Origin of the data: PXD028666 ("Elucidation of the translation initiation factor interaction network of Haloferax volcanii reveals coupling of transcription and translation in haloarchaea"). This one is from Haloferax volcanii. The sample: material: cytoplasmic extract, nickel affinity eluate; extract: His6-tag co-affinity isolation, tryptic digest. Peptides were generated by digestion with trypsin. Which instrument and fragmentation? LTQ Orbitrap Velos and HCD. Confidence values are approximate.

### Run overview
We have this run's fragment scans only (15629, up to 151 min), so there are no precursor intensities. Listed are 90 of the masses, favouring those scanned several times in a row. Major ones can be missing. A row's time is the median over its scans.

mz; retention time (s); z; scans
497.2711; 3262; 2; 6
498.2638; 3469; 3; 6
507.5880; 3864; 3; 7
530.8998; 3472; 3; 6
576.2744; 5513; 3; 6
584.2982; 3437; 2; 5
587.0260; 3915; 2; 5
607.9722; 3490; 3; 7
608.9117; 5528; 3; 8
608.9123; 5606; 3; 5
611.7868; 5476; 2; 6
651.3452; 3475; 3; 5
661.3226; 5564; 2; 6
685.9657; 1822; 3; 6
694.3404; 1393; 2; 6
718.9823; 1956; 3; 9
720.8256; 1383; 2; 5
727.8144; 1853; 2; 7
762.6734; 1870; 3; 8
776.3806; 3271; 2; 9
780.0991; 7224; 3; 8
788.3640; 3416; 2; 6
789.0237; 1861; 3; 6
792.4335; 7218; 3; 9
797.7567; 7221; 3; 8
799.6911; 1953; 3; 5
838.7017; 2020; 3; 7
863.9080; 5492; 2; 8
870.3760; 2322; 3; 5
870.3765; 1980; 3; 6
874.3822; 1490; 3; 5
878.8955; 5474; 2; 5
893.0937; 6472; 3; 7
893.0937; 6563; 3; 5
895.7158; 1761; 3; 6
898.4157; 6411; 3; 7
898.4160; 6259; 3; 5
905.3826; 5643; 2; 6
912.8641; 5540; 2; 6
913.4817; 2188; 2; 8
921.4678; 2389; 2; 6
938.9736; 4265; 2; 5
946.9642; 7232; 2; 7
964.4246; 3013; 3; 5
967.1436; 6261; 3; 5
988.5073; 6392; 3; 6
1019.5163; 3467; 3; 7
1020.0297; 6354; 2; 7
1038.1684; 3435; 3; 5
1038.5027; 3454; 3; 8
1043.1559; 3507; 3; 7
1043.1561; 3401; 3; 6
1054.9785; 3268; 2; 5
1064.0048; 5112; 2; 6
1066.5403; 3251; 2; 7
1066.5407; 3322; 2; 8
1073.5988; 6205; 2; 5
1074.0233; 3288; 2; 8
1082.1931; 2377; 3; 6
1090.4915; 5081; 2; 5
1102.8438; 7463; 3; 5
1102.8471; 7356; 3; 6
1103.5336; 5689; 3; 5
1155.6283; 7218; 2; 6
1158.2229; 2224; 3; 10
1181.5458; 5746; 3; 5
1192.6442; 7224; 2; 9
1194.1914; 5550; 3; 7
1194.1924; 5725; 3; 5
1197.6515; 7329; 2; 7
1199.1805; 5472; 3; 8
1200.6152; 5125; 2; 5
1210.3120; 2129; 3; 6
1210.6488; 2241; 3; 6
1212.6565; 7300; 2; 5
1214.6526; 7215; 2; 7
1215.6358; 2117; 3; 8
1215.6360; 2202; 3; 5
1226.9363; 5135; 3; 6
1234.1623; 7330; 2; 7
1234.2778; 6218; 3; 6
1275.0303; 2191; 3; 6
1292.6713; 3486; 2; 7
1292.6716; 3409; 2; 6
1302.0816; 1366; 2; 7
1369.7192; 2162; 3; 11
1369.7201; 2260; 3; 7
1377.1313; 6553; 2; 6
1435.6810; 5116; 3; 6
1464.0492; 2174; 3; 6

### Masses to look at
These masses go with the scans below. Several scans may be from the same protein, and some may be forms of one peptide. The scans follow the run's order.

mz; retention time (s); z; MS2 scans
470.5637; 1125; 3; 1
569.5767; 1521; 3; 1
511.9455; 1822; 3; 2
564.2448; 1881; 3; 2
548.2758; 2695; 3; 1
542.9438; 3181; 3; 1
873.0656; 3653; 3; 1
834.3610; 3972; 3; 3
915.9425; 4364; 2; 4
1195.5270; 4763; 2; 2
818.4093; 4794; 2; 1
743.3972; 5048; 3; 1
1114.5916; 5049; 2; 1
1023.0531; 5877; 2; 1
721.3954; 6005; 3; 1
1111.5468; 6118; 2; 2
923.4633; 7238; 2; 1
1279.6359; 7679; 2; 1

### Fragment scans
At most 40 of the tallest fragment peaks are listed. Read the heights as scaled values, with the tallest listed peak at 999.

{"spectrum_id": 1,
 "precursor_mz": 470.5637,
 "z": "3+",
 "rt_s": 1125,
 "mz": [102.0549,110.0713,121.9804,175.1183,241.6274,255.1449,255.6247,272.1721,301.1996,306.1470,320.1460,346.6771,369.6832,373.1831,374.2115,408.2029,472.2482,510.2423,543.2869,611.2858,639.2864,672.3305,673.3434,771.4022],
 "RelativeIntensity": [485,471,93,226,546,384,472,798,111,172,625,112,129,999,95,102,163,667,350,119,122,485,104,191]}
Leading candidate: RTDHEVEAAEPR
Certainty: 99%
Source protein: NAD(P)/FAD-dependent oxidoreductase (JK351_17155, A0A8T5C4U4)
Fragment assignments: [(175.12, "y1"), (272.17, "y2"), (472.25, "y4"), (543.29, "y5"), (672.33, "y6"), (771.40, "y7"), (373.18, "b3"), (510.24, "b4"), (255.62, "b4(2+)"), (639.29, "b5"), (320.15, "b5(2+)"), (369.68, "b6(2+)"), (255.14, "y2-17"), (611.29, "a5"), (102.05, "E immonium"), (110.07, "H immonium")]

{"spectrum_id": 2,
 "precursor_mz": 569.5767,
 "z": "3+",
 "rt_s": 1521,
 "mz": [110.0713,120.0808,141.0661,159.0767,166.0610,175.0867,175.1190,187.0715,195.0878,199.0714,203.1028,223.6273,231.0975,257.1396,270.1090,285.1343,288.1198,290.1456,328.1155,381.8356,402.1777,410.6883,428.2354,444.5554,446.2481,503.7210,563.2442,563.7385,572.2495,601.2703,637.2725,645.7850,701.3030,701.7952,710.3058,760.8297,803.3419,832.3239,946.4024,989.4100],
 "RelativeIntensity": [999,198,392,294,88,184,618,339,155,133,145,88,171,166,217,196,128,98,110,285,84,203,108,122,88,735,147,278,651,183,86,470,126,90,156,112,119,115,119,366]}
Leading candidate: ADTEFHGEW(ox)GDRDR
Certainty: 75%
Source protein: NAD(P)/FAD-dependent oxidoreductase (JK351_17155, A0A8T5C4U4), if the peptide is right
Fragment assignments: [(175.12, "y1"), (290.15, "y2"), (446.25, "y3"), (223.63, "y3(2+)"), (410.69, "y6(2+)"), (503.72, "y8(2+)"), (572.25, "y9(2+)"), (645.79, "y10(2+)"), (710.31, "y11(2+)"), (760.83, "y12(2+)"), (187.07, "b2"), (288.12, "b3"), (428.24, "y3-18"), (601.27, "y5-17"), (803.34, "y6-17"), (402.18, "y6-17(2+)"), (989.41, "y8-17"), (563.24, "y9-18(2+)"), (563.74, "y9-17(2+)"), (637.27, "y10-17(2+)"), (701.30, "y11-18(2+)"), (701.80, "y11-17(2+)"), (270.11, "b3-18"), (159.08, "a2"), (195.09, "internal HG"), (203.10, "internal TE-28"), (231.10, "internal TE"), (257.14, "internal FH-28"), (285.13, "internal FH"), (110.07, "H immonium"), (120.08, "F immonium")]

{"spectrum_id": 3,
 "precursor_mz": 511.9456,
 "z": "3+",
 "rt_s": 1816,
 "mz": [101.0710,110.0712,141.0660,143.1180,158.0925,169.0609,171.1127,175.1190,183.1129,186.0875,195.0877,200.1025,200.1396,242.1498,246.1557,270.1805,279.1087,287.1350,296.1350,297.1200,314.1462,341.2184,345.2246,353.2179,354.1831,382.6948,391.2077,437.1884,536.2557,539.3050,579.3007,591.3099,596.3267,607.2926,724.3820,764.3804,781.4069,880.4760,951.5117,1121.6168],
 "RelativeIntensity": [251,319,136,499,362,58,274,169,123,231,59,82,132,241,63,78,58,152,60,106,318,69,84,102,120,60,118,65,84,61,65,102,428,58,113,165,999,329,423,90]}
Leading candidate: NAQVGIAVGQGGHVAR
Certainty: 99%
Source protein: NAD(P)/FAD-dependent oxidoreductase (JK351_17155, A0A8T5C4U4)
Fragment assignments: [(175.12, "y1"), (246.16, "y2"), (345.22, "y3"), (539.31, "y5"), (596.33, "y6"), (724.38, "y7"), (781.41, "y8"), (391.21, "y8(2+)"), (880.48, "y9"), (951.51, "y10"), (1121.62, "y12"), (186.09, "b2"), (314.15, "b3"), (579.30, "y6-17"), (354.18, "y7-17(2+)"), (764.38, "y8-17"), (382.69, "y8-17(2+)"), (169.06, "b2-17"), (296.14, "b3-18"), (297.12, "b3-17"), (158.09, "a2"), (143.12, "internal GI-28"), (171.11, "internal GI"), (195.09, "internal GH"), (200.10, "internal AQ"), (242.15, "internal GIA"), (270.18, "internal VGI"), (341.22, "internal VGIA"), (101.07, "Q immonium"), (110.07, "H immonium")]

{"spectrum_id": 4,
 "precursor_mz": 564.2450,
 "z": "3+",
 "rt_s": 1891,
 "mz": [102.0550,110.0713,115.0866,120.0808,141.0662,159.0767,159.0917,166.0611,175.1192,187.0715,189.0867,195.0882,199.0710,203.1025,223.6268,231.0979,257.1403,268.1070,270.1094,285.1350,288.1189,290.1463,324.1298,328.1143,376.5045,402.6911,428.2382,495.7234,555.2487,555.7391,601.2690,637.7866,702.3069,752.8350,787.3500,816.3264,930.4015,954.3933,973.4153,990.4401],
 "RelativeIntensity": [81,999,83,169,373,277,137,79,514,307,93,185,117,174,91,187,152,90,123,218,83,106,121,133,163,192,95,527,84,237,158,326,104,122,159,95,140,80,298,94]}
Leading candidate: ADTEFHGEWGDRDR
Certainty: 99%
Source protein: NAD(P)/FAD-dependent oxidoreductase (JK351_17155, A0A8T5C4U4)
Fragment assignments: [(175.12, "y1"), (290.15, "y2"), (223.63, "y3(2+)"), (402.69, "y6(2+)"), (990.44, "y8"), (495.72, "y8(2+)"), (637.79, "y10(2+)"), (702.31, "y11(2+)"), (752.84, "y12(2+)"), (187.07, "b2"), (288.12, "b3"), (428.24, "y3-18"), (601.27, "y5-17"), (787.35, "y6-17"), (973.42, "y8-17"), (555.25, "y9-18(2+)"), (555.74, "y9-17(2+)"), (270.11, "b3-18"), (159.08, "a2"), (195.09, "internal HG"), (203.10, "internal TE-28"), (231.10, "internal TE"), (257.14, "internal FH-28"), (285.14, "internal FH"), (324.13, "internal HGE"), (102.06, "E immonium"), (110.07, "H immonium"), (120.08, "F immonium"), (159.09, "W immonium")]

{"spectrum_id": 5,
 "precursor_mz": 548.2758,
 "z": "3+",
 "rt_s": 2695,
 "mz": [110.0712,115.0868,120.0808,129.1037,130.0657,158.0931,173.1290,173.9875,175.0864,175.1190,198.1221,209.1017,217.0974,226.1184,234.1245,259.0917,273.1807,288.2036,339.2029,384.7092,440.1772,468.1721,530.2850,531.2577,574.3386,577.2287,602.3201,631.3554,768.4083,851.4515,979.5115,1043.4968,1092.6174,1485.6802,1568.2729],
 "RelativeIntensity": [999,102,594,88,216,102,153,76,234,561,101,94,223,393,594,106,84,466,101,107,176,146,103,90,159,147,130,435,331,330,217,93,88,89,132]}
Leading candidate: NFPQIQM(ox)HGGSAAIR
Certainty: 90%
Source protein: NifU family protein (FQA18_19100, A0A558FRJ8)
Fragment assignments: [(175.12, "y1"), (288.20, "y2"), (574.34, "y6"), (631.36, "y7"), (768.41, "y8"), (384.71, "y8(2+)"), (1043.50, "y10"), (158.09, "y1-17"), (851.45, "y9-64"), (979.51, "y10-64"), (234.12, "a2"), (198.12, "internal PQ-28"), (226.12, "internal PQ"), (339.20, "internal PQI"), (110.07, "H immonium"), (120.08, "F immonium")]

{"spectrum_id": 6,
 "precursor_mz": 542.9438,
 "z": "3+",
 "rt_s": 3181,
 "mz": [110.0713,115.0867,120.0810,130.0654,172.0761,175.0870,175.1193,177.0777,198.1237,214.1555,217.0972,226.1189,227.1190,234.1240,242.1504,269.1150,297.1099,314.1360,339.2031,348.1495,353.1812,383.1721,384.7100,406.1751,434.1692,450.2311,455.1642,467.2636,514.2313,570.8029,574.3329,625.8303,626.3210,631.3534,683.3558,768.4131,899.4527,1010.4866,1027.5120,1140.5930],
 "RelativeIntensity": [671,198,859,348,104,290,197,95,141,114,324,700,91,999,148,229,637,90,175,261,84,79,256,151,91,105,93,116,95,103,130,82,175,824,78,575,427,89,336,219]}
Compared with scan 5, this peptide measures about 16.00 Da lighter. Recurring here: scan 5's y1, y6, y7, y8 and y8(2+). Shifted by that mass: scan 5's y10 to 1027.51.
Leading candidate: NFPQIQMHGGSAAIR
Certainty: 99%
Source protein: NifU family protein (FQA18_19100, A0A558FRJ8)
Fragment assignments: [(175.12, "y1"), (574.33, "y6"), (631.35, "y7"), (768.41, "y8"), (384.71, "y8(2+)"), (899.45, "y9"), (450.23, "y9(2+)"), (1027.51, "y10"), (1140.59, "y11"), (570.80, "y11(2+)"), (683.36, "y13(2+)"), (1010.49, "y10-17"), (625.83, "y12-18(2+)"), (626.32, "y12-17(2+)"), (234.12, "a2"), (198.12, "internal PQ-28"), (214.16, "internal QI-28"), (226.12, "internal PQ"), (242.15, "internal QI"), (339.20, "internal PQI"), (467.26, "internal PQIQ"), (110.07, "H immonium"), (120.08, "F immonium")]

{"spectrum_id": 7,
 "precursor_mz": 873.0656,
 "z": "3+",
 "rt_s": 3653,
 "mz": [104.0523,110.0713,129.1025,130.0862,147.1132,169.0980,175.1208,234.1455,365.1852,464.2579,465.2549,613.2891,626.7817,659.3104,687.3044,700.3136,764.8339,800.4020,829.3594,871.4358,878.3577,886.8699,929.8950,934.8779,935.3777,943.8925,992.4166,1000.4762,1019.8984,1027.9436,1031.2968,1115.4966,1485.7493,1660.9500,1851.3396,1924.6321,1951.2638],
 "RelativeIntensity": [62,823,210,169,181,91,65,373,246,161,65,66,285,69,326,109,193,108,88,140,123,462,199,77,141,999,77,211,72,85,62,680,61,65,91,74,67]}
Leading candidate: ARDSAGEIAEDHFEEDNPAVVMSK
Certainty: 99%
Source protein: DNA-directed RNA polymerase subunit Rpo1N (rpo1N, A0A558GC89)
Fragment assignments: [(147.11, "y1"), (234.15, "y2"), (365.19, "y3"), (464.26, "y4"), (687.30, "b7"), (800.40, "b8"), (871.44, "b9"), (1000.48, "b10"), (1115.50, "b11"), (626.78, "b12(2+)"), (700.31, "b13(2+)"), (764.83, "b14(2+)"), (829.36, "b15(2+)"), (886.87, "b16(2+)"), (943.89, "b17(2+)"), (992.42, "b18(2+)"), (1027.94, "b19(2+)"), (129.10, "y1-18"), (130.09, "y1-17"), (878.36, "b16-17(2+)"), (934.88, "b17-18(2+)"), (935.38, "b17-17(2+)"), (659.31, "a7"), (169.10, "internal PA"), (104.05, "M immonium"), (110.07, "H immonium")]

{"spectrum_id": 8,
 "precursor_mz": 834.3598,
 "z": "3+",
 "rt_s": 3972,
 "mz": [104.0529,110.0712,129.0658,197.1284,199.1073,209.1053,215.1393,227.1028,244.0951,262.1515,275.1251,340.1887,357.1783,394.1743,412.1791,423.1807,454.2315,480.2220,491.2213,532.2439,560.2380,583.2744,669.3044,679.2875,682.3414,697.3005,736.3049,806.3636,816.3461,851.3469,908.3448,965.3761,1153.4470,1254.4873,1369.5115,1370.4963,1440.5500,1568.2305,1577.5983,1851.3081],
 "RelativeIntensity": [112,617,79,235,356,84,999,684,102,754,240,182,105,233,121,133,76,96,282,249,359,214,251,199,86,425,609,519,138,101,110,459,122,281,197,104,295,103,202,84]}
Leading candidate: EIPEINEVHADTGMGGDGGMGGDSR
Certainty: 98%
Source protein: NifU family protein (FQA18_19100, A0A558FRJ8)
Fragment assignments: [(262.15, "y2"), (491.22, "y5"), (679.29, "y7"), (736.30, "y8"), (965.38, "y11"), (1153.45, "y13"), (1254.49, "y14"), (1369.51, "y15"), (1440.55, "y16"), (1577.60, "y17"), (340.19, "b3"), (215.14, "a2"), (199.11, "internal PE-28"), (209.11, "internal HA"), (227.10, "internal PE"), (244.10, "internal NE"), (357.18, "internal EIN"), (454.23, "internal PEIN"), (480.22, "internal NEVH"), (583.27, "internal PEINE"), (682.34, "internal PEINEV"), (104.05, "M immonium"), (110.07, "H immonium")]

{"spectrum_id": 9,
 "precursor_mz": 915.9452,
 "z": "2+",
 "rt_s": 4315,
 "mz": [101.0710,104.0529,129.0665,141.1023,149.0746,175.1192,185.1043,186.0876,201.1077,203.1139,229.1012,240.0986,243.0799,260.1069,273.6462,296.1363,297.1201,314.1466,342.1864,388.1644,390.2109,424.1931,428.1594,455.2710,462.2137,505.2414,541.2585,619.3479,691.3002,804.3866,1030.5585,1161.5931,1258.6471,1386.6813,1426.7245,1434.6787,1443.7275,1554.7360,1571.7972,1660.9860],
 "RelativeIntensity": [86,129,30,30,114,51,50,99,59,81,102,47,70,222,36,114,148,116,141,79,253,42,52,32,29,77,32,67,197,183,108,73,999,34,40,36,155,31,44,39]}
Leading candidate: MQQGQPMIILGEDSQR
Certainty: 99%
Source protein: Thermosome subunit 1 (cct1, O30561)
Fragment assignments: [(175.12, "y1"), (390.21, "y3"), (505.24, "y4"), (691.30, "y6"), (804.39, "y7"), (1030.56, "y9"), (1161.59, "y10"), (1258.65, "y11"), (1443.73, "y13"), (1571.80, "y14"), (260.11, "b2"), (388.16, "b3"), (243.08, "b2-17"), (428.16, "b4-17"), (186.09, "internal QG"), (201.11, "internal PM-28"), (229.10, "internal PM"), (314.15, "internal QQG"), (342.19, "internal PMI"), (455.27, "internal PMII"), (101.07, "Q immonium"), (104.05, "M immonium")]

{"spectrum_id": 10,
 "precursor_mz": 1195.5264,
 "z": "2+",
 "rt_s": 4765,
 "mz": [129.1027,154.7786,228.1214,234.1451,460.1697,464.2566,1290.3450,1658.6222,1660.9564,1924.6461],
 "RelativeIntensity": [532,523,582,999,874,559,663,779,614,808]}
Against scan 7, this peptide measures about 227.14 Da lighter. Recurring here: that scan's y2 and y4. Moved by the same mass: scan 7's b7 to 460.17 (b5 here).
Leading candidate: DSAGEIAEDHFEEDNPAVVMSK
Certainty: 60%
Source protein: DNA-directed RNA polymerase subunit Rpo1N (rpo1N, A0A558GC89), if the peptide is right
Fragment assignments: [(234.15, "y2"), (464.26, "y4"), (460.17, "b5"), (129.10, "y1-18")]

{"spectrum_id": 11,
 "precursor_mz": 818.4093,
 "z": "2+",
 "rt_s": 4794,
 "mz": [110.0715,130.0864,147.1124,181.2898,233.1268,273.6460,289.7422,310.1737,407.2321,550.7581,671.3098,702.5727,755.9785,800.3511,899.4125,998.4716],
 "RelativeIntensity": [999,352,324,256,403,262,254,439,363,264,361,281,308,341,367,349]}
Leading candidate: MSIMAHEVVVMPYK at M+1
Certainty: 99%
Source protein: DNA-directed RNA polymerase subunit Rpo1N (rpo1N, A0A558GC89)
Fragment assignments: [(147.11, "y1"), (310.17, "y2"), (407.23, "y3"), (671.31, "b6"), (800.35, "b7"), (899.41, "b8"), (998.47, "b9"), (130.09, "y1-17"), (110.07, "H immonium")]

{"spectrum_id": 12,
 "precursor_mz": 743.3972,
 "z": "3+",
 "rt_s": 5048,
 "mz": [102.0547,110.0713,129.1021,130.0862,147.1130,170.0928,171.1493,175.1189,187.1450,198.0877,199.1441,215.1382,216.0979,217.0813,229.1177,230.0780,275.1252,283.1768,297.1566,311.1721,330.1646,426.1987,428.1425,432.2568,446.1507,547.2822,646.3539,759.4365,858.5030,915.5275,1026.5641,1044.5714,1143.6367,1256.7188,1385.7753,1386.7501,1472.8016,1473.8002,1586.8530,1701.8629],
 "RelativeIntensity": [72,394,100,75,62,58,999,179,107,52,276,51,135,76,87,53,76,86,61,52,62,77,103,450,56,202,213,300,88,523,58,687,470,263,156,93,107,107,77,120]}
Leading candidate: VVGGTIDNSELVEGVIVDKER
Certainty: 99%
Source protein: Thermosome subunit 1 (cct1, O30561)
Fragment assignments: [(175.12, "y1"), (432.26, "y3"), (547.28, "y4"), (646.35, "y5"), (759.44, "y6"), (858.50, "y7"), (915.53, "y8"), (1044.57, "y9"), (1143.64, "y10"), (1256.72, "y11"), (1385.78, "y12"), (1472.80, "y13"), (1586.85, "y14"), (1701.86, "y15"), (199.14, "b2"), (1026.56, "y9-18"), (171.15, "a2"), (187.15, "internal TI-28"), (198.09, "internal GGT-18"), (215.14, "internal TI"), (216.10, "internal GGT"), (217.08, "internal SE"), (229.12, "internal ID"), (230.08, "internal DN"), (330.16, "internal TID"), (446.15, "internal DNSE"), (102.05, "E immonium"), (1473.80, "y13 13C")]

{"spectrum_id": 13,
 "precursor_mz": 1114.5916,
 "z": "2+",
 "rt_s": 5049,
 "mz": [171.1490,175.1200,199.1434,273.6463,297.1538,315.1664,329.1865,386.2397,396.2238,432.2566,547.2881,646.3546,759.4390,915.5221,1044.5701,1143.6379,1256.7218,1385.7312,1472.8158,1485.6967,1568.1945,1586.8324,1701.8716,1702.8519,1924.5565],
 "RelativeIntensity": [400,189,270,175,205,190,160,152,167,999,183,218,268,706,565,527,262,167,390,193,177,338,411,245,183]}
The same neutral mass as scan 12, at another charge and at about the same time. Recurring here: scan 12's y6, y8, y9, y10, y11, y13, y14 and y15.
Leading candidate: VVGGTIDNSELVEGVIVDKER
Certainty: 99%
Source protein: Thermosome subunit 1 (cct1, O30561)
Fragment assignments: [(175.12, "y1"), (432.26, "y3"), (547.29, "y4"), (646.35, "y5"), (759.44, "y6"), (915.52, "y8"), (1044.57, "y9"), (1143.64, "y10"), (1256.72, "y11"), (1472.82, "y13"), (1586.83, "y14"), (1701.87, "y15"), (199.14, "b2"), (396.22, "b5-18"), (171.15, "a2"), (315.17, "internal VGGT")]

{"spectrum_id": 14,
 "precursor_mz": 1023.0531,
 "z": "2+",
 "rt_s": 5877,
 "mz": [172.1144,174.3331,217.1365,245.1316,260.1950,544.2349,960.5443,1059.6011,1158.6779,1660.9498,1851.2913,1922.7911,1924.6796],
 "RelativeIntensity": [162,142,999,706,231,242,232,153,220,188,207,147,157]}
Leading candidate: MLVDSGGQVVVTNDGVTILK
Certainty: 90%
Source protein: Thermosome subunit 1 (cct1, O30561)
Fragment assignments: [(260.20, "y2"), (960.54, "y9"), (1059.60, "y10"), (1158.68, "y11"), (245.13, "b2"), (217.14, "a2")]

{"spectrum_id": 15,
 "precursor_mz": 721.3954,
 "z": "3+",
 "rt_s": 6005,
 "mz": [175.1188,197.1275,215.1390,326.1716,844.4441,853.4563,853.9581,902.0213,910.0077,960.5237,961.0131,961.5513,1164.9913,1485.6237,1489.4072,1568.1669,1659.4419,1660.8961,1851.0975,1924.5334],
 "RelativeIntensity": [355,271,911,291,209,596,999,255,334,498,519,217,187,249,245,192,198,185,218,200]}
Leading candidate: not identified

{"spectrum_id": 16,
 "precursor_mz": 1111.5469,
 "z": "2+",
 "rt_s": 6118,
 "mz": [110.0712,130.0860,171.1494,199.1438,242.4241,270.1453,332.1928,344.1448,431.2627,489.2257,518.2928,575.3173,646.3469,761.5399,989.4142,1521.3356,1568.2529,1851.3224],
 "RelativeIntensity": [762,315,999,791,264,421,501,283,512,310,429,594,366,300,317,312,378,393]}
Leading candidate: VVSSLDDIEADDLGFAGSVGQK
Certainty: 90%
Source protein: Thermosome subunit 1 (cct1, O30561)
Fragment assignments: [(332.19, "y3"), (431.26, "y4"), (518.29, "y5"), (575.32, "y6"), (646.35, "y7"), (199.14, "b2"), (130.09, "y1-17"), (171.15, "a2"), (344.14, "internal LDD")]

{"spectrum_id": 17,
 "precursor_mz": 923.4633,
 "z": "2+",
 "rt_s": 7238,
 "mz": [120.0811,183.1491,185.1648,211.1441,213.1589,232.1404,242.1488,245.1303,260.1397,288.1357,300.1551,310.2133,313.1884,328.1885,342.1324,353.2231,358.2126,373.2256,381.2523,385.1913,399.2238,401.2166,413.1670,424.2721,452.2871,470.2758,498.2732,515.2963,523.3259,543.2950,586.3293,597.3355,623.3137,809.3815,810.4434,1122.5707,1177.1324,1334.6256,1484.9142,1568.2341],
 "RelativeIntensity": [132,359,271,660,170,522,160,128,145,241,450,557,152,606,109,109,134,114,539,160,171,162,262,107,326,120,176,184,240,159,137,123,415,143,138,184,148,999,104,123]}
Leading candidate: VLDALPDEALADYLDGR
Certainty: 90%
Source protein: NAD(P)/FAD-dependent oxidoreductase (JK351_17155, A0A8T5C4U4)
Fragment assignments: [(232.14, "y2"), (623.31, "y5"), (809.38, "y7"), (1334.63, "y12"), (213.16, "b2"), (328.19, "b3"), (399.22, "b4"), (185.16, "a2"), (300.16, "internal LDA"), (342.13, "internal PDE"), (413.17, "internal PDEA")]

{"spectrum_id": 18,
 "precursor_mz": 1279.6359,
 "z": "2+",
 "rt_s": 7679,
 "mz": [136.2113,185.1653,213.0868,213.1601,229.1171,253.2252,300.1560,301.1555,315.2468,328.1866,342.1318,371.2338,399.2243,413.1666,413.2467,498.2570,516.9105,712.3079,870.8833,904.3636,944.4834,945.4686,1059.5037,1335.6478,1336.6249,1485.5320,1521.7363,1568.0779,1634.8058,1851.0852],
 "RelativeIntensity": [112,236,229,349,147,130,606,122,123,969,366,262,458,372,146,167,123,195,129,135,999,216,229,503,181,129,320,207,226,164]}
Against scan 17, the neutral mass is about 712.35 Da heavier. Recurring here: scan 17's b2, b3 and b4. Moved by the same mass: scan 17's y2 to 944.48 (y9 here), y5 to 1335.65 (y12 here), y7 to 1521.74 (y14 here).
Leading candidate: VLDALPDEALADYLDGRELGGVEQ
Certainty: 90%
Source protein: NAD(P)/FAD-dependent oxidoreductase (JK351_17155, A0A8T5C4U4)
Fragment assignments: [(944.48, "y9"), (1059.50, "y10"), (1335.65, "y12"), (1521.74, "y14"), (1634.81, "y15"), (213.16, "b2"), (328.19, "b3"), (399.22, "b4"), (185.17, "a2"), (213.09, "internal PD"), (229.12, "internal LD"), (300.16, "internal LDA"), (342.13, "internal PDE"), (413.17, "internal PDEA")]

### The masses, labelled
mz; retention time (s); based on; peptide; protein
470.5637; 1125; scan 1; RTDHEVEAAEPR; NAD(P)/FAD-dependent oxidoreductase (A0A8T5C4U4)
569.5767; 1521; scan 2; ADTEFHGEW(ox)GDRDR (uncertain); NAD(P)/FAD-dependent oxidoreductase (A0A8T5C4U4), if the peptide is right
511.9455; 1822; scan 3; NAQVGIAVGQGGHVAR; NAD(P)/FAD-dependent oxidoreductase (A0A8T5C4U4)
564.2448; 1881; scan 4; ADTEFHGEWGDRDR; NAD(P)/FAD-dependent oxidoreductase (A0A8T5C4U4)
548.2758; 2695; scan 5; NFPQIQM(ox)HGGSAAIR; NifU family protein (A0A558FRJ8)
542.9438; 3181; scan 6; NFPQIQMHGGSAAIR; NifU family protein (A0A558FRJ8)
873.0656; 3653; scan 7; ARDSAGEIAEDHFEEDNPAVVMSK; rpo1N
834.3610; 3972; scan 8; EIPEINEVHADTGMGGDGGMGGDSR; NifU family protein (A0A558FRJ8)
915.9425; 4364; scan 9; MQQGQPMIILGEDSQR; cct1
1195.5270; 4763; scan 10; DSAGEIAEDHFEEDNPAVVMSK (uncertain); rpo1N, if the peptide is right
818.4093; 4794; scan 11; MSIMAHEVVVMPYK at M+1; rpo1N
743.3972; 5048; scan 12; VVGGTIDNSELVEGVIVDKER; cct1
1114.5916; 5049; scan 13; VVGGTIDNSELVEGVIVDKER; cct1
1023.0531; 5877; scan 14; MLVDSGGQVVVTNDGVTILK; cct1
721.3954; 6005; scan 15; unknown; -
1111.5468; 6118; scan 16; VVSSLDDIEADDLGFAGSVGQK; cct1
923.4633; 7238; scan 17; VLDALPDEALADYLDGR; NAD(P)/FAD-dependent oxidoreductase (A0A8T5C4U4)
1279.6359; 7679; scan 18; VLDALPDEALADYLDGRELGGVEQ; NAD(P)/FAD-dependent oxidoreductase (A0A8T5C4U4)

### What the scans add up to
- Scans 1, 3, 4, 17 and 18: 5 peptides of NAD(P)/FAD-dependent oxidoreductase (JK351_17155, A0A8T5C4U4). These scans cover residues 192-207, 232-245, 281-292 and 306-329 of its 329 residues. Scan 2 may belong here too.
- Scans 5, 6 and 8: 2 peptides of NifU family protein (FQA18_19100, A0A558FRJ8). These scans cover residues 23-37 and 74-98 of its 125 residues.
- Scans 7 and 11: 2 peptides of DNA-directed RNA polymerase subunit Rpo1N (rpo1N, A0A558GC89). These scans cover residues 497-510 and 762-785 of its 974 residues. Scan 10 may belong here too.
- Scans 9, 12, 13, 14 and 16: 4 peptides of Thermosome subunit 1 (cct1, O30561). These scans cover residues 5-20, 53-72, 203-223 and 330-351 of its 560 residues.